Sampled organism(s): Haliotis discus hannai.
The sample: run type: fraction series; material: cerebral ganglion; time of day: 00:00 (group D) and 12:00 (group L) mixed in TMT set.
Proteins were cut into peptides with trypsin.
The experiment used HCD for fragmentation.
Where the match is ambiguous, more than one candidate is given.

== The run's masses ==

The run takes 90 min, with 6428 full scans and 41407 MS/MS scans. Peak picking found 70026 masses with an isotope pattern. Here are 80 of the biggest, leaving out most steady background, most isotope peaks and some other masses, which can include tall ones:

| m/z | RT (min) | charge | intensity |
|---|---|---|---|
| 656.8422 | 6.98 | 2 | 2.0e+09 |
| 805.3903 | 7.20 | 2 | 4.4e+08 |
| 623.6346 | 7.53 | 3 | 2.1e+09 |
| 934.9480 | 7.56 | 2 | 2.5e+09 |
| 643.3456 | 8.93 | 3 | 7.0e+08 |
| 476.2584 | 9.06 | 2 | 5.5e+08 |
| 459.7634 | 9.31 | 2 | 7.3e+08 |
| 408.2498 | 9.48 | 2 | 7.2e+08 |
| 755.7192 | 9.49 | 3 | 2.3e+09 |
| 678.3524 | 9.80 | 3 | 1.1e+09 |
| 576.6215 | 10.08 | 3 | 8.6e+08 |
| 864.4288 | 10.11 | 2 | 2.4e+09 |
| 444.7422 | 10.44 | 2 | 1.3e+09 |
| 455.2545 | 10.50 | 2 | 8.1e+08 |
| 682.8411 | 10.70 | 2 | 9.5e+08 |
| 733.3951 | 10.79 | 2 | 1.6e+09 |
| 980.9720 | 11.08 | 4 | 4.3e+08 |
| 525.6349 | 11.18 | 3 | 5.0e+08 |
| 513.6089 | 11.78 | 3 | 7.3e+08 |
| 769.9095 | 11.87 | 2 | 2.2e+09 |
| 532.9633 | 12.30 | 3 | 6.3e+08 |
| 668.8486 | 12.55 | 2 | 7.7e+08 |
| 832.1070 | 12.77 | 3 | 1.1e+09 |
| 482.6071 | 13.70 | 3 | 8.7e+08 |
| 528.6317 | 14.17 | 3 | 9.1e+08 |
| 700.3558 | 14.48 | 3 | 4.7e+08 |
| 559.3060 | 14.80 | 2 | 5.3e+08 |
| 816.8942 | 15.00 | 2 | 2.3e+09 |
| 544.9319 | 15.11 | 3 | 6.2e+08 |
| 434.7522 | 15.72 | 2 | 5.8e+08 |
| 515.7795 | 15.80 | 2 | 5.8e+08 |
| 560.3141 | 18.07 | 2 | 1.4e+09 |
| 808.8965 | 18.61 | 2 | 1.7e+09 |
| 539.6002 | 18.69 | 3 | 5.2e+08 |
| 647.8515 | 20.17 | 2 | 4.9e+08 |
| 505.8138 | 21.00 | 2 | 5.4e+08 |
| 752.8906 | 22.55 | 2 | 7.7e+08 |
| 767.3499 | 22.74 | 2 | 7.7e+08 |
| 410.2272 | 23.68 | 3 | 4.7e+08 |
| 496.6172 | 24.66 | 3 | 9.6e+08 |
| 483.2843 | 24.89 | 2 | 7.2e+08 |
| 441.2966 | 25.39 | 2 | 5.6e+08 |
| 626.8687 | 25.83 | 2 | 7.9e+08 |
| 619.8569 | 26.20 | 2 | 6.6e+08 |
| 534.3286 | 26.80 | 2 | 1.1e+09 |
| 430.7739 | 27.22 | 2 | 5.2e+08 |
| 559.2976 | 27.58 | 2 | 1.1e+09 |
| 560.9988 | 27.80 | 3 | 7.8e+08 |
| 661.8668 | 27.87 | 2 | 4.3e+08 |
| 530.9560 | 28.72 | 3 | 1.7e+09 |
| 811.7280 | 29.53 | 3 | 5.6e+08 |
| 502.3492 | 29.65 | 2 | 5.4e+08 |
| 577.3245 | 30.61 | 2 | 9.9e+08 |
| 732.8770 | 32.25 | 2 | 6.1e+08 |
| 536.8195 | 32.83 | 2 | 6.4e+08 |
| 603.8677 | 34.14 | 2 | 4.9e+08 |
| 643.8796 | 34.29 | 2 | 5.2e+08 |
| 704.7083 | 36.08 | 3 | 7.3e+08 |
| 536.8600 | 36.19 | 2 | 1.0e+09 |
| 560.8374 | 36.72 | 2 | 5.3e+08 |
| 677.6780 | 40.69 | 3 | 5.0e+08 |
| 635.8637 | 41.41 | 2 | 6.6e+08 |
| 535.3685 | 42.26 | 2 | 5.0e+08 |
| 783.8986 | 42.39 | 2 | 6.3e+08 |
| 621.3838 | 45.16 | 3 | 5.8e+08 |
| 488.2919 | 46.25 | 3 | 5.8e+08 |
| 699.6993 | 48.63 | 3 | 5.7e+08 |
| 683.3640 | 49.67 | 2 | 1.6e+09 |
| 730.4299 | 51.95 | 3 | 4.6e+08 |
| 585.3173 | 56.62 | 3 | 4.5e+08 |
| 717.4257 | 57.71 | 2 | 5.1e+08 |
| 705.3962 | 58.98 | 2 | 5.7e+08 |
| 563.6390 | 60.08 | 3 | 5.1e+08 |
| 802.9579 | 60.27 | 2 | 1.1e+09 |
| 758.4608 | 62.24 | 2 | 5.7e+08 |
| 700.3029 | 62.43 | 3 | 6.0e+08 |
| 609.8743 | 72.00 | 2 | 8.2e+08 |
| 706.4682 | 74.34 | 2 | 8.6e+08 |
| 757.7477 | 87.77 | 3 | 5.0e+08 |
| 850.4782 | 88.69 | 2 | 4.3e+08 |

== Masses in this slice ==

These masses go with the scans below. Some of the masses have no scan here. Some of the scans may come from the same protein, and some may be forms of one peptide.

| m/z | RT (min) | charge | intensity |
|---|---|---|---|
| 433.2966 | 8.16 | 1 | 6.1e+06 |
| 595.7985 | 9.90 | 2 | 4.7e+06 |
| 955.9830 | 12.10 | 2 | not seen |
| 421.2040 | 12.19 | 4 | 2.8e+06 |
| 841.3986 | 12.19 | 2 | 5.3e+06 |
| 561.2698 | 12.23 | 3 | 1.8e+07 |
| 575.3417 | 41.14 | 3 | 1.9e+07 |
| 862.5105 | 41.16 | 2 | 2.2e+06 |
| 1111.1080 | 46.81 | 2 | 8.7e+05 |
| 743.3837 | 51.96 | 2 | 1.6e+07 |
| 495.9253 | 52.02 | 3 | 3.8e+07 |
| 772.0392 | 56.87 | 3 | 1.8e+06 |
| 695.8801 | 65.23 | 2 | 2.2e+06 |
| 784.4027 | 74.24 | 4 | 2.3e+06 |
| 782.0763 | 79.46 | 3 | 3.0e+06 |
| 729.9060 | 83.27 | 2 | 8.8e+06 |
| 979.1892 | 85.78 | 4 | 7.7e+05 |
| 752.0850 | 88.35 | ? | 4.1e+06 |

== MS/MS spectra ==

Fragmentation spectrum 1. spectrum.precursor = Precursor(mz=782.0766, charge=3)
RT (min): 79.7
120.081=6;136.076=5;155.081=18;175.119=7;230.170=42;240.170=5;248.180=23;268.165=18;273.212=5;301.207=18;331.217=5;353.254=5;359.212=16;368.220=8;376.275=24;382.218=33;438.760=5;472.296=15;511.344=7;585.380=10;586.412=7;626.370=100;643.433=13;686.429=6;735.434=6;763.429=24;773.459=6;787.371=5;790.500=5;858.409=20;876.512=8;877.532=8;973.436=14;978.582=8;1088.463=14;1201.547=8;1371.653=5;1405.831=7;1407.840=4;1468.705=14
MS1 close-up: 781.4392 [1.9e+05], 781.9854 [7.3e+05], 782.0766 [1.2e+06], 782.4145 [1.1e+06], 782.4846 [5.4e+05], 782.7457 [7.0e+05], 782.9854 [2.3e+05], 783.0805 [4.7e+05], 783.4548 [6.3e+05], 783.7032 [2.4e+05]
Explained peaks: y1 +R = 175.119, y6 = 787.371, y7 +A = 858.409, y8 +D = 973.436, y9 +D = 1088.463, y10 +I = 1201.547, y12 +GL = 1371.653, y13 +P = 1468.705, b1 +(+229.16)-A = 301.207, b3 +PI = 511.344, b4 +D = 626.370, b5 +H = 763.429, b5^2+ = 382.218, b6 +L = 876.512, b6^2+ = 438.760, a1 = 273.212, a5 = 735.434, internal PG = 155.081, internal LPG = 268.165, Imm-F = 120.081, Imm-Y = 136.076, tag ion = 230.170
Ranking:
- (+229.16)-APIDHLPGLIDDATYFNSR (confidence 99%)

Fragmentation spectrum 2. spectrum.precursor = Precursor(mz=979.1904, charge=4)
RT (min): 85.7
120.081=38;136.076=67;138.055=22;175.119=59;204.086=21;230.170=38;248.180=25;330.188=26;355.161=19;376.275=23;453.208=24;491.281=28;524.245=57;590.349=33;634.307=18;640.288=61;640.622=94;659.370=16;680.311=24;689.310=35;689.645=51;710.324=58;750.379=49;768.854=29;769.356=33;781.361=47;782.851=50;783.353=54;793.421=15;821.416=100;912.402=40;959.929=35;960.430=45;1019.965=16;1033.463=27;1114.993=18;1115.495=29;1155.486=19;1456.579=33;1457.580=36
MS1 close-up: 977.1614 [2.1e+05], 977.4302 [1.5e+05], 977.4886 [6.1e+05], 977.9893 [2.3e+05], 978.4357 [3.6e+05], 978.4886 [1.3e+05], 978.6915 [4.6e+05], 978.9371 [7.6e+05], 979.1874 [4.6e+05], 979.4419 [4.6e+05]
Explained peaks: y1 +R = 175.119, y3 +YD = 453.208, y4 +A = 524.245, y5 +W = 710.324, y6 +A = 781.361, y7 +M = 912.402, y9 +NE = 1155.486, y12 +GDE = 1456.579, b2 +(+229.16)-FN = 491.281, b3 +V = 590.349, b4 +C(+57.02) = 750.379, b5 +A = 821.416, b9^2+ = 634.307, b11^2+ +C(+57.02)H = 782.851, b15^2+ = 959.929, b15^3+ = 640.288, b16^2+ +F = 1033.463, b16^3+ = 689.310, b17^2+ +Y = 1114.993, a5 = 793.421, internal PAGE = 355.161, Imm-F = 120.081, Imm-Y = 136.076, tag ion = 230.170, b15^3+ 13C = 640.622, b16^3+ 13C = 689.645, b11^2+ 13C = 783.353, b15^2+ 13C = 960.430, b17^2+ 13C = 1115.495, y12 13C = 1457.580
Ranking:
- (+229.16)-FNVC(+57.02)APPHDC(+57.02)HPAGEFYLLGDENEMAWAYDR at M+3 (confidence 99%)

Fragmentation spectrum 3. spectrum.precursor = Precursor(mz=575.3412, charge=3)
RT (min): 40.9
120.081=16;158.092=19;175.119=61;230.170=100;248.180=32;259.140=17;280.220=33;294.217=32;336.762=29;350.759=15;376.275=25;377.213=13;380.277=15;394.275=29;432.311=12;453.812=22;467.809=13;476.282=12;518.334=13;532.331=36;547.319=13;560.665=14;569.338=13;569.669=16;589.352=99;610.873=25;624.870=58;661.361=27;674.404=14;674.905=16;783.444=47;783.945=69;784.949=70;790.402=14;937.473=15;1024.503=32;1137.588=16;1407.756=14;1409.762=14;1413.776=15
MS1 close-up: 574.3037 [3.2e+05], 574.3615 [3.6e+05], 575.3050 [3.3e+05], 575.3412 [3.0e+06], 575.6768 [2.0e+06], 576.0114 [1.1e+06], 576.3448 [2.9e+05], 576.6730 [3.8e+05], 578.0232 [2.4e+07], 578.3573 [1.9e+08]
Explained peaks: y1 +R = 175.119, y3 +TT = 377.213, y4 +V = 476.282, y5 +A = 547.319, y6 +N = 661.361, y7 +E = 790.402, y8 +F = 937.473, y9 +S = 1024.503, y10 +I = 1137.588, b1^2+ +(+229.16)-K(+229.16) = 294.217, b2^2+ +I = 350.759, b3^2+ +S = 394.275, b4^2+ +F = 467.809, b5^2+ +E = 532.331, b6^2+ +N = 589.352, b7^2+ +A = 624.870, b8^2+ +V = 674.404, y1-17 = 158.092, y2-17 = 259.140, prec-18^3+ = 569.338, prec-17^3+ = 569.669, Imm-F = 120.081, tag ion = 230.170, b8^2+ 13C = 674.905
Ranking:
- (+229.16)-K(+229.16)ISFENAVTTR (confidence 99%)

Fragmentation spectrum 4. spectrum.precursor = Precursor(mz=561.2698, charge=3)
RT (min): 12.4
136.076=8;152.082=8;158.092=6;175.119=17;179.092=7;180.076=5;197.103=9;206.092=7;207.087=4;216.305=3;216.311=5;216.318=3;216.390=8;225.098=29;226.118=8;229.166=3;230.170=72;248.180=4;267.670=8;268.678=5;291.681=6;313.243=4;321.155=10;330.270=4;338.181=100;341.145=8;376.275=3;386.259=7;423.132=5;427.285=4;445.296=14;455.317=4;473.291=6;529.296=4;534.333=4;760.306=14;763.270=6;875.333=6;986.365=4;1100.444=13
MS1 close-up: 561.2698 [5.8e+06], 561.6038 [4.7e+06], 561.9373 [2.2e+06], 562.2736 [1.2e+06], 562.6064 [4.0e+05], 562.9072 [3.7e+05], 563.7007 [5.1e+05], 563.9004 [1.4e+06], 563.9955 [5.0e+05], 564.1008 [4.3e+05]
Explained peaks: y1 +R = 175.119, y2 +Y = 338.181, y5 +C(+57.02)FD = 760.306, y6 +D = 875.333, y8 +PQ = 1100.444, b2 +HS = 225.098, b3^2+ +K(+229.16) = 291.681, y1-17 = 158.092, y2-17 = 321.155, y7-17 = 986.365, b2-18 = 207.087, a2 = 197.103, internal PQ = 226.118, internal PQD = 341.145, internal DC(+57.02)F = 423.132, internal SK(+229.16)-18 = 427.285, internal SK(+229.16) = 445.296, internal K(+229.16)P = 455.317, internal PQDC(+57.02)FD = 763.270, Imm-Y = 136.076, tag ion = 230.170
Ranking:
- HSK(+229.16)PQDC(+57.02)FDYR (confidence 99%)

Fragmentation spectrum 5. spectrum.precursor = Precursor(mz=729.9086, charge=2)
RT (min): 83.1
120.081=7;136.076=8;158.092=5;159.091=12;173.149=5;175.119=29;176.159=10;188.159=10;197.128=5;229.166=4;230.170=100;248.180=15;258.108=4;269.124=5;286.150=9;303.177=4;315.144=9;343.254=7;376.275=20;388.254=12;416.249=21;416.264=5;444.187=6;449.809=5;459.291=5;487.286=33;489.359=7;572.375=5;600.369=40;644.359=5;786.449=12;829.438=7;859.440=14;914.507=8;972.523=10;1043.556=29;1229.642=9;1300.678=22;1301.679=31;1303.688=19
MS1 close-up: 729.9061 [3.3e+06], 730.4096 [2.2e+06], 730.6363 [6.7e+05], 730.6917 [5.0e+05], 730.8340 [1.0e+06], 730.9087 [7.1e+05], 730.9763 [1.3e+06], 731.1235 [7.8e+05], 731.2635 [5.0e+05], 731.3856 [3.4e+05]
Explained peaks: y1 +R = 175.119, y2 +Q = 303.177, y3 +L = 416.264, y6 +WQE = 859.440, y7 +I = 972.523, b1 +(+229.16)-W = 416.249, b2 +A = 487.286, b3 +I = 600.369, b4 +W = 786.449, b5 +Q = 914.507, b6 +E = 1043.556, y1-17 = 158.092, y2-17 = 286.150, a1 = 388.254, a2 = 459.291, a3 = 572.375, internal QE = 258.108, internal WQ = 315.144, internal WQE = 444.187, Imm-W = 159.091, tag ion = 230.170
Ranking:
- (+229.16)-WAIWQELQR (confidence 99%)

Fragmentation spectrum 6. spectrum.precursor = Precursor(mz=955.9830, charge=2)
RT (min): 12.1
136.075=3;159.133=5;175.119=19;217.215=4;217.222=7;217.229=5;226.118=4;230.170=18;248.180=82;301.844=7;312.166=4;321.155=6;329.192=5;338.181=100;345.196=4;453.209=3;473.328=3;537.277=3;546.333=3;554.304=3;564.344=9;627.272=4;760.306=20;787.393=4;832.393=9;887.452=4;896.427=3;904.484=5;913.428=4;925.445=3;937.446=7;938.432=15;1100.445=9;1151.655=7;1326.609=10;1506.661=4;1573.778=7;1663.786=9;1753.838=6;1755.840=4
Against scan 4, the neutral mass is about 229.16 Da heavier. Recurring here: scan 4's y1, y2, y5 and y8.
Explained peaks: y1 +R = 175.119, y2 +Y = 338.181, y3 +D = 453.209, y5 +C(+57.02)F = 760.306, y8 +PQD = 1100.445, b6 = 1151.655, b9 +C(+57.02)FD = 1573.778, b9^2+ = 787.393, y2-17 = 321.155, internal PQ = 226.118, Imm-Y = 136.075, tag ion = 230.170
Ranking:
- (+229.16)-HSK(+229.16)PQDC(+57.02)FDYR (confidence 99%)

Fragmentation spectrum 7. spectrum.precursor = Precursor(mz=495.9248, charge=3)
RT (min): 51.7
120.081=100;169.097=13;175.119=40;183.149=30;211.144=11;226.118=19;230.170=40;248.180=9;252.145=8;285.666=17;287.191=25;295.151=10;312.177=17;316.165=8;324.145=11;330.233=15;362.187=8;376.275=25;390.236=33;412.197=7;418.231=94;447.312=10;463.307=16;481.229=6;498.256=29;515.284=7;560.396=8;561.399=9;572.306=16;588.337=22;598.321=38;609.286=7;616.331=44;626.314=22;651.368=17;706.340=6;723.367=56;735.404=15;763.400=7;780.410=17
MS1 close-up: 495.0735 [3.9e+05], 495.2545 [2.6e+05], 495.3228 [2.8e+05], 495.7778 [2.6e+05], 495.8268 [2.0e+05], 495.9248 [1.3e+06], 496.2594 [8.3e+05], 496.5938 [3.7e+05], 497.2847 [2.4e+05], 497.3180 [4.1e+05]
Explained peaks: y1 +R = 175.119, y2 +H = 312.177, y3 +W = 498.256, y4 +Q = 626.314, y5 +P = 723.367, y5^2+ = 362.187, b1 +(+229.16)-G = 287.191, b2 +M = 418.231, b3 +P = 515.284, b4 +T = 616.331, b5 +F = 763.400, y2-17 = 295.151, y3-17 = 481.229, y4-17 = 609.286, y5-17 = 706.340, b4-18 = 598.321, a2 = 390.236, a4 = 588.337, a5 = 735.404, internal PQ = 226.118, internal WH = 324.145, internal PQW = 412.197, Imm-F = 120.081, tag ion = 230.170
Ranking:
- (+229.16)-GMPTFPQWHR (confidence 99%)

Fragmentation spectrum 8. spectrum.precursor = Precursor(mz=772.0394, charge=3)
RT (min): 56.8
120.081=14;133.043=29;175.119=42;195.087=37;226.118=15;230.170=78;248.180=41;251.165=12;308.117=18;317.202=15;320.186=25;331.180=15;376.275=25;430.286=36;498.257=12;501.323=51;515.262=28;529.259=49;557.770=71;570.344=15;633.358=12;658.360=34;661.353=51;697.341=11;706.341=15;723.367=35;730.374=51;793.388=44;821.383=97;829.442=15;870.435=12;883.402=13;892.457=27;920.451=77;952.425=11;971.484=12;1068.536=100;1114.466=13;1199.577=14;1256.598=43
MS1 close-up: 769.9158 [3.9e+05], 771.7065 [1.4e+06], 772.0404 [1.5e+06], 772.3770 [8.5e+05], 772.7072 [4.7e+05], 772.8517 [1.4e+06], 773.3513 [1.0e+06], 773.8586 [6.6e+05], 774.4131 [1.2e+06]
Explained peaks: y1 +R = 175.119, y3 +WH = 498.257, y5 +PQ = 723.367, y6 +F = 870.435, y7 +T = 971.484, y8 +P = 1068.536, y9 +M = 1199.577, y10 +G = 1256.598, b1 +(+229.16)-S = 317.202, b2 +I = 430.286, b3 +A = 501.323, b4 +C(+57.02) = 661.353, b5 +C(+57.02) = 821.383, b6 +V = 920.451, b7^2+ +H = 529.259, b8^2+ +G = 557.770, y5-17 = 706.341, a4 = 633.358, a5 = 793.388, a6 = 892.457, internal HG = 195.087, internal PQ = 226.118, Imm-F = 120.081, Imm-C(cam) = 133.043, tag ion = 230.170
Ranking:
- (+229.16)-SIAC(+57.02)C(+57.02)VHGMPTFPQWHR at M+1 (confidence 99%)

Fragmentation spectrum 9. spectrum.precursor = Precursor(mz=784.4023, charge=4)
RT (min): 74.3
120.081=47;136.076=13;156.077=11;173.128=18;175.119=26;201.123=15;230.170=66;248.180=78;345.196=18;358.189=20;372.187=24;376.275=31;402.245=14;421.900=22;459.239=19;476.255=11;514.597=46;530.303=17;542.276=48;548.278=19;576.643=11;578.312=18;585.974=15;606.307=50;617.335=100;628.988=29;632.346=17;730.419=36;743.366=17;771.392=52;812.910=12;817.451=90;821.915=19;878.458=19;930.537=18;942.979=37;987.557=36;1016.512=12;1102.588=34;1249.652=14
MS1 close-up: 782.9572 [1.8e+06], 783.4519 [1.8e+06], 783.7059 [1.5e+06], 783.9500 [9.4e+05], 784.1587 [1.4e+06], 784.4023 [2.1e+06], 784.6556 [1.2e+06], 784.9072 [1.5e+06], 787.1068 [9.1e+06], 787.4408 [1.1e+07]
Explained peaks: y1 +R = 175.119, y3 +LN = 402.245, y4 +Q = 530.303, y5 +S = 617.335, y6 +I = 730.419, y7 +S = 817.451, y8 +L = 930.537, y9 +G = 987.557, y10 +N(+0.98) = 1102.588, y11 +F = 1249.652, b1 +(+229.16)-D = 345.196, b2 +N = 459.239, b3 +F = 606.307, b4 +H = 743.366, b4^2+ = 372.187, b6^2+ +YK(+229.16) = 632.346, b6^3+ = 421.900, b7^3+ +Y = 476.255, b8^2+ +D = 771.392, b8^3+ = 514.597, b9^2+ +T = 821.915, b9^3+ = 548.278, b10^2+ +L = 878.458, b10^3+ = 585.974, b11^2+ +E = 942.979, b11^3+ = 628.988, b12^2+ +F = 1016.512, b9-18^2+ = 812.910, a3 = 578.312, internal LS-28 = 173.128, internal LS = 201.123, Imm-F = 120.081, Imm-Y = 136.076, tag ion = 230.170
Ranking:
- (+229.16)-DNFHYK(+229.16)YDTLEFN(+0.98)GLSISQLNR at M+1 (confidence 90%)

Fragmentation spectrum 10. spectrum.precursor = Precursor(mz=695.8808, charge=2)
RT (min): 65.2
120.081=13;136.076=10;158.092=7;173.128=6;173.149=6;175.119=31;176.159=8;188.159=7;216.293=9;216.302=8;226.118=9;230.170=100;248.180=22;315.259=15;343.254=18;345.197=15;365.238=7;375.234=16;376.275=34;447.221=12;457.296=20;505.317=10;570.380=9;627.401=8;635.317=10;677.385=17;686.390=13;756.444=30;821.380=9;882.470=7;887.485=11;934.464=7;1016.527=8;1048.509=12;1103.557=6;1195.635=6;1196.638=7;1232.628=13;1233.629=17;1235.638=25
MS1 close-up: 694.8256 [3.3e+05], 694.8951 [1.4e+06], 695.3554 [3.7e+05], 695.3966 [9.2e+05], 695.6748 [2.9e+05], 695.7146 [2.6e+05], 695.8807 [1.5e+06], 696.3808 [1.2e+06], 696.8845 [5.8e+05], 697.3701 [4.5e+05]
Explained peaks: y1 +R = 175.119, y3 +SL = 375.234, y5 +ME = 635.317, y7 +GE = 821.380, y8 +L = 934.464, y9 +N = 1048.509, b1 +(+229.16)-L = 343.254, b2 +N = 457.296, b3 +L = 570.380, b4 +G = 627.401, b5 +E = 756.444, b6 +M = 887.485, b7 +E = 1016.527, b8 +S = 1103.557, y1-17 = 158.092, a1 = 315.259, tag ion = 230.170
Ranking:
- (+229.16)-LNLGEMESLR (confidence 99%)

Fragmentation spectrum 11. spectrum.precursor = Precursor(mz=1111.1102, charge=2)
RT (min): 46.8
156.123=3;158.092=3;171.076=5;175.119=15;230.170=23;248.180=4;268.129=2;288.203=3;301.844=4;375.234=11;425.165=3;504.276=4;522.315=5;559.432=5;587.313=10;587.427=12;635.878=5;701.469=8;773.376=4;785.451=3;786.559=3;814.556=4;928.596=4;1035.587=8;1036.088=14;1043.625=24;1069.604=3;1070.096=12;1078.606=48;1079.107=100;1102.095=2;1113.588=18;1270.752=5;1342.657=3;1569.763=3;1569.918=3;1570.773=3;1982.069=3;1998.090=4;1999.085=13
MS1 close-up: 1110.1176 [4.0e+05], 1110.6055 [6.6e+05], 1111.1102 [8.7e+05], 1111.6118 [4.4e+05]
Explained peaks: y1 +R = 175.119, y2 +L = 288.203, y3 +S = 375.234, y4 +E = 504.276, b1 +(+229.16)-K(+229.16) = 587.427, b2 +N = 701.469, b3 +L = 814.556, b4 +N = 928.596, b5 +D = 1043.625, b7 +LN = 1270.752, b7^2+ = 635.878, b10^2+ +LGE = 785.451, y1-17 = 158.092, y5-64 = 587.313, y7-64 = 773.376, y10-64 = 1113.588, y12-64 = 1342.657, a1 = 559.432, a3 = 786.559, prec-64^2+ = 1078.606, prec-17^2+ = 1102.095, tag ion = 230.170, prec-64^2+ 13C = 1079.107
Ranking:
- (+229.16)-K(+229.16)NLNDLNLGEM(+15.99)ESLR at M+1 (confidence 99%)

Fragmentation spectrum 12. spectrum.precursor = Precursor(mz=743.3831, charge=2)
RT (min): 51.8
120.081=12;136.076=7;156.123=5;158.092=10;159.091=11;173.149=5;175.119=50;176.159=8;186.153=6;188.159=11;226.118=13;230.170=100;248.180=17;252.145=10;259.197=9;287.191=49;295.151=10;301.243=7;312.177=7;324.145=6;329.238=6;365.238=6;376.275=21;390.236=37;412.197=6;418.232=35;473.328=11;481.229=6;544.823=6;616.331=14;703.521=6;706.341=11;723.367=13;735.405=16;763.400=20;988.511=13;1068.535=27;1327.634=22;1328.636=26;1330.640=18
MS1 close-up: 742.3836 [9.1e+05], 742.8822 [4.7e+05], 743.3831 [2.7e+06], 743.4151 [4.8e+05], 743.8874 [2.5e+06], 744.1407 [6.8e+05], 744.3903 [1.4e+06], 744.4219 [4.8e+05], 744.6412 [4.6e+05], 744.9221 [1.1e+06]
The same neutral mass as scan 7, at another charge and at about the same time. Shared peaks include scan 7's b1, b2, b4, b5, y1, y2 and y5.
Explained peaks: y1 +R = 175.119, y2 +H = 312.177, y5 +PQW = 723.367, y8 +PTF = 1068.535, b1 +(+229.16)-G = 287.191, b2 +M = 418.232, b4 +PT = 616.331, b5 +F = 763.400, b7 +PQ = 988.511, y1-17 = 158.092, y2-17 = 295.151, y3-17 = 481.229, y5-17 = 706.341, a1 = 259.197, a2 = 390.236, a5 = 735.405, internal PQ = 226.118, internal WH = 324.145, internal PQW = 412.197, Imm-F = 120.081, Imm-W = 159.091, tag ion = 230.170
Ranking:
- (+229.16)-GMPTFPQWHR (confidence 99%)

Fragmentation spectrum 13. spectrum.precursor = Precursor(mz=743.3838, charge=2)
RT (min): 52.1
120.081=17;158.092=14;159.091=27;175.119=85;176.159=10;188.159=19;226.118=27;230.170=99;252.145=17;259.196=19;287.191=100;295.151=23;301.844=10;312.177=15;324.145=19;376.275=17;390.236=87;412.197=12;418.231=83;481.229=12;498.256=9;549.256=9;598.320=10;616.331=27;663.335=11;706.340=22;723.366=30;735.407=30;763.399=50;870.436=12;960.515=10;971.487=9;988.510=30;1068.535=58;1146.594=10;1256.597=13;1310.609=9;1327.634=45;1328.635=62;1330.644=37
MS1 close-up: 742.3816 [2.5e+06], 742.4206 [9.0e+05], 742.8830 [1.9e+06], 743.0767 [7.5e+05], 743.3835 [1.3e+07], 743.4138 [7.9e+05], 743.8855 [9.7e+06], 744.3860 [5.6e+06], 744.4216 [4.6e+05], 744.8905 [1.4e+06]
The same neutral mass as scan 7, at another charge and at about the same time. Recurring here: that scan's b1, b2, b4, b5, y1, y2, y3 and y5.
Explained peaks: y1 +R = 175.119, y2 +H = 312.177, y3 +W = 498.256, y5 +PQ = 723.366, y6 +F = 870.436, y7 +T = 971.487, y8 +P = 1068.535, b1 +(+229.16)-G = 287.191, b2 +M = 418.231, b4 +PT = 616.331, b5 +F = 763.399, b7 +PQ = 988.510, y1-17 = 158.092, y2-17 = 295.151, y3-17 = 481.229, y5-17 = 706.340, b4-18 = 598.320, a1 = 259.196, a2 = 390.236, a5 = 735.407, a7 = 960.515, internal PQ = 226.118, internal WH = 324.145, internal PQW = 412.197, internal PQWH = 549.256, Imm-F = 120.081, Imm-W = 159.091, tag ion = 230.170
Ranking:
- (+229.16)-GMPTFPQWHR (confidence 99%)

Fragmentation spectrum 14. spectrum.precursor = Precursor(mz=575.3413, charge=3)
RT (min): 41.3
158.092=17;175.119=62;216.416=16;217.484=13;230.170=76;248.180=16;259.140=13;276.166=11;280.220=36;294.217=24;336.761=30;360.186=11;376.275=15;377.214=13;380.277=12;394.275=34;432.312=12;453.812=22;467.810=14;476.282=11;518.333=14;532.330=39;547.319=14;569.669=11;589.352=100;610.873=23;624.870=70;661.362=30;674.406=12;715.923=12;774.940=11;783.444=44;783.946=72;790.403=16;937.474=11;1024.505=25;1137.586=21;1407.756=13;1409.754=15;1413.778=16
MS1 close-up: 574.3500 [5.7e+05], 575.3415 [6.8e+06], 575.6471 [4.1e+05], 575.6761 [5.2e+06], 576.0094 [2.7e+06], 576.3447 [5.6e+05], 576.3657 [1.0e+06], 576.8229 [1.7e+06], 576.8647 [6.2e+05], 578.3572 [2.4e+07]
The same precursor as scan 3 and at about the same time. The peaks in common include scan 3's y3, y4, y5, y6, y7, y8, y9 and y10.
Explained peaks: y1 +R = 175.119, y2 +T = 276.166, y3 +T = 377.214, y4 +V = 476.282, y5 +A = 547.319, y6 +N = 661.362, y7 +E = 790.403, y8 +F = 937.474, y9 +S = 1024.505, y10 +I = 1137.586, b1^2+ +(+229.16)-K(+229.16) = 294.217, b3^2+ +IS = 394.275, b4^2+ +F = 467.810, b5^2+ +E = 532.330, b6^2+ +N = 589.352, b7^2+ +A = 624.870, b8^2+ +V = 674.406, y1-17 = 158.092, y2-17 = 259.140, y3-17 = 360.186, b9-18^2+ = 715.923, prec-17^3+ = 569.669, tag ion = 230.170
Ranking:
- (+229.16)-K(+229.16)ISFENAVTTR (confidence 99%)

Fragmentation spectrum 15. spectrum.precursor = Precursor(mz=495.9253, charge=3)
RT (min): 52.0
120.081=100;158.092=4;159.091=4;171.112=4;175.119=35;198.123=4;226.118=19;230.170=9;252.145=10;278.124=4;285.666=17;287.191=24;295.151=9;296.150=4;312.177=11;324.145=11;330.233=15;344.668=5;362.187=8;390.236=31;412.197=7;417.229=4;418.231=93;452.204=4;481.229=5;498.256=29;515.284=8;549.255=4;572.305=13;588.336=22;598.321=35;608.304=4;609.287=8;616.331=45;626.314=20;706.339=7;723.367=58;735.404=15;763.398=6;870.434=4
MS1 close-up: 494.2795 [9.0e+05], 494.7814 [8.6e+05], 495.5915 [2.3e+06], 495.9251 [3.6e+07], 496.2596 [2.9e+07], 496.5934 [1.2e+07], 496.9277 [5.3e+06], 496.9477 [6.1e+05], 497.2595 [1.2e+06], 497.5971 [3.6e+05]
The same neutral mass as scan 13, in a different charge state and at about the same time. The peaks in common include scan 13's b2, b4, b5, y1, y2, y3, y5 and y6.
Explained peaks: y1 +R = 175.119, y2 +H = 312.177, y3 +W = 498.256, y4 +Q = 626.314, y5 +P = 723.367, y5^2+ = 362.187, y6 +F = 870.434, b1 +(+229.16)-G = 287.191, b2 +M = 418.231, b3 +P = 515.284, b4 +T = 616.331, b5 +F = 763.398, y1-17 = 158.092, y2-17 = 295.151, y3-17 = 481.229, y4-18 = 608.304, y4-17 = 609.287, y5-17 = 706.339, b4-18 = 598.321, a2 = 390.236, a4 = 588.336, a5 = 735.404, internal PQ-28 = 198.123, internal PQ = 226.118, internal WH-28 = 296.150, internal WH = 324.145, internal PQW = 412.197, internal QWH = 452.204, internal PQWH = 549.255, Imm-F = 120.081, Imm-W = 159.091, tag ion = 230.170
Ranking:
- (+229.16)-GMPTFPQWHR (confidence 99%)

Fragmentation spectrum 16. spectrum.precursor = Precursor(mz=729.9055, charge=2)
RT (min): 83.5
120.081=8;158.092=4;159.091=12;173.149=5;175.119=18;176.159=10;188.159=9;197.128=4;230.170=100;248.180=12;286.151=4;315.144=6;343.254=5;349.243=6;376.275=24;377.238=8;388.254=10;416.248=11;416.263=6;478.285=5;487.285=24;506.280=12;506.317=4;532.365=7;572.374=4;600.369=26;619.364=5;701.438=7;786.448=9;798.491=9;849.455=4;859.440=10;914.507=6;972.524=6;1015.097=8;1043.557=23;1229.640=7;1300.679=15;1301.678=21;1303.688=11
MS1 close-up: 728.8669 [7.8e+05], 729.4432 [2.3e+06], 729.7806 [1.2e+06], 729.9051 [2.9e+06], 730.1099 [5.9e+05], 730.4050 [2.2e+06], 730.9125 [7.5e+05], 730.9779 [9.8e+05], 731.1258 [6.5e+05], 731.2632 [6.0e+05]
The same precursor as scan 5 and at about the same time. The peaks in common include that scan's b3, b4, b5, b6, y1, y3, y6 and y7.
Explained peaks: y1 +R = 175.119, y3 +LQ = 416.263, y6 +WQE = 859.440, y7 +I = 972.524, b1 +(+229.16)-W = 416.248, b2 +A = 487.285, b3 +I = 600.369, b4 +W = 786.448, b5 +Q = 914.507, b6 +E = 1043.557, y1-17 = 158.092, y2-17 = 286.151, a1 = 388.254, a3 = 572.374, Imm-W = 159.091, tag ion = 230.170
Ranking:
- (+229.16)-WAIWQELQR (confidence 99%)

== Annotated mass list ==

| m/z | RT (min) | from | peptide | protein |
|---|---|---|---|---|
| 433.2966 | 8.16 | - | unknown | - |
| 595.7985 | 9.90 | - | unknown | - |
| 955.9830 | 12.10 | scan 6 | (+229.16)-HSK(+229.16)PQDC(+57.02)FDYR | Hemocyanin type 1 (A0A7R6RYX0) |
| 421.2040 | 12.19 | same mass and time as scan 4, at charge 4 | HSK(+229.16)PQDC(+57.02)FDYR | Hemocyanin type 1 (A0A7R6RYX0) |
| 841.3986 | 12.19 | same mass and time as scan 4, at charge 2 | HSK(+229.16)PQDC(+57.02)FDYR | Hemocyanin type 1 (A0A7R6RYX0) |
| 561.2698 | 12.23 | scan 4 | HSK(+229.16)PQDC(+57.02)FDYR | Hemocyanin type 1 (A0A7R6RYX0) |
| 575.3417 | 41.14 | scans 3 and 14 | (+229.16)-K(+229.16)ISFENAVTTR | Hemocyanin type 1 (A0A7R6RYX0) |
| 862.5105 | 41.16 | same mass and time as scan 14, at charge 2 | (+229.16)-K(+229.16)ISFENAVTTR | Hemocyanin type 1 (A0A7R6RYX0) |
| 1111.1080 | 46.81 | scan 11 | (+229.16)-K(+229.16)NLNDLNLGEM(+15.99)ESLR at M+1 | Hemocyanin type 1 (A0A7R6RYX0) |
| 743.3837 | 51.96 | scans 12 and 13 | (+229.16)-GMPTFPQWHR | Hemocyanin type 1 (A0A7R6RYX0) |
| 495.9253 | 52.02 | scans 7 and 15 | (+229.16)-GMPTFPQWHR | Hemocyanin type 1 (A0A7R6RYX0) |
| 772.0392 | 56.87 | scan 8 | (+229.16)-SIAC(+57.02)C(+57.02)VHGMPTFPQWHR at M+1 | Hemocyanin type 1 (A0A7R6RYX0) |
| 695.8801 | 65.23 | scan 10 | (+229.16)-LNLGEMESLR | Hemocyanin type 1 (A0A7R6RYX0) |
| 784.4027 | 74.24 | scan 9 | (+229.16)-DNFHYK(+229.16)YDTLEFN(+0.98)GLSISQLNR at M+1 | Hemocyanin type 1 (A0A7R6RYX0) |
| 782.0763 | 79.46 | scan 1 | (+229.16)-APIDHLPGLIDDATYFNSR | Hemocyanin type 1 (A0A7R6RYX0) |
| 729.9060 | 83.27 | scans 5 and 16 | (+229.16)-WAIWQELQR | Hemocyanin type 1 (A0A7R6RYX0) |
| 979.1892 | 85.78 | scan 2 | (+229.16)-FNVC(+57.02)APPHDC(+57.02)HPAGEFYLLGDENEMAWAYDR at M+3 | Hemocyanin type 1 (A0A7R6RYX0) |
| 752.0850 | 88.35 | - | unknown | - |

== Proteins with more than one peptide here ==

- Scans 1, 2, 3, 4, 5, 6, 7, 8, 9, 10, 11, 12, 13, 14, 15 and 16: 10 peptides of Hemocyanin type 1 (A0A7R6RYX0, Haliotis discus). These scans cover residues 1127-1148, 1176-1206, 1277-1291, 1322-1338, 1364-1382, 1395-1405, 1479-1487 and 1524-1534 of its 3420 residues.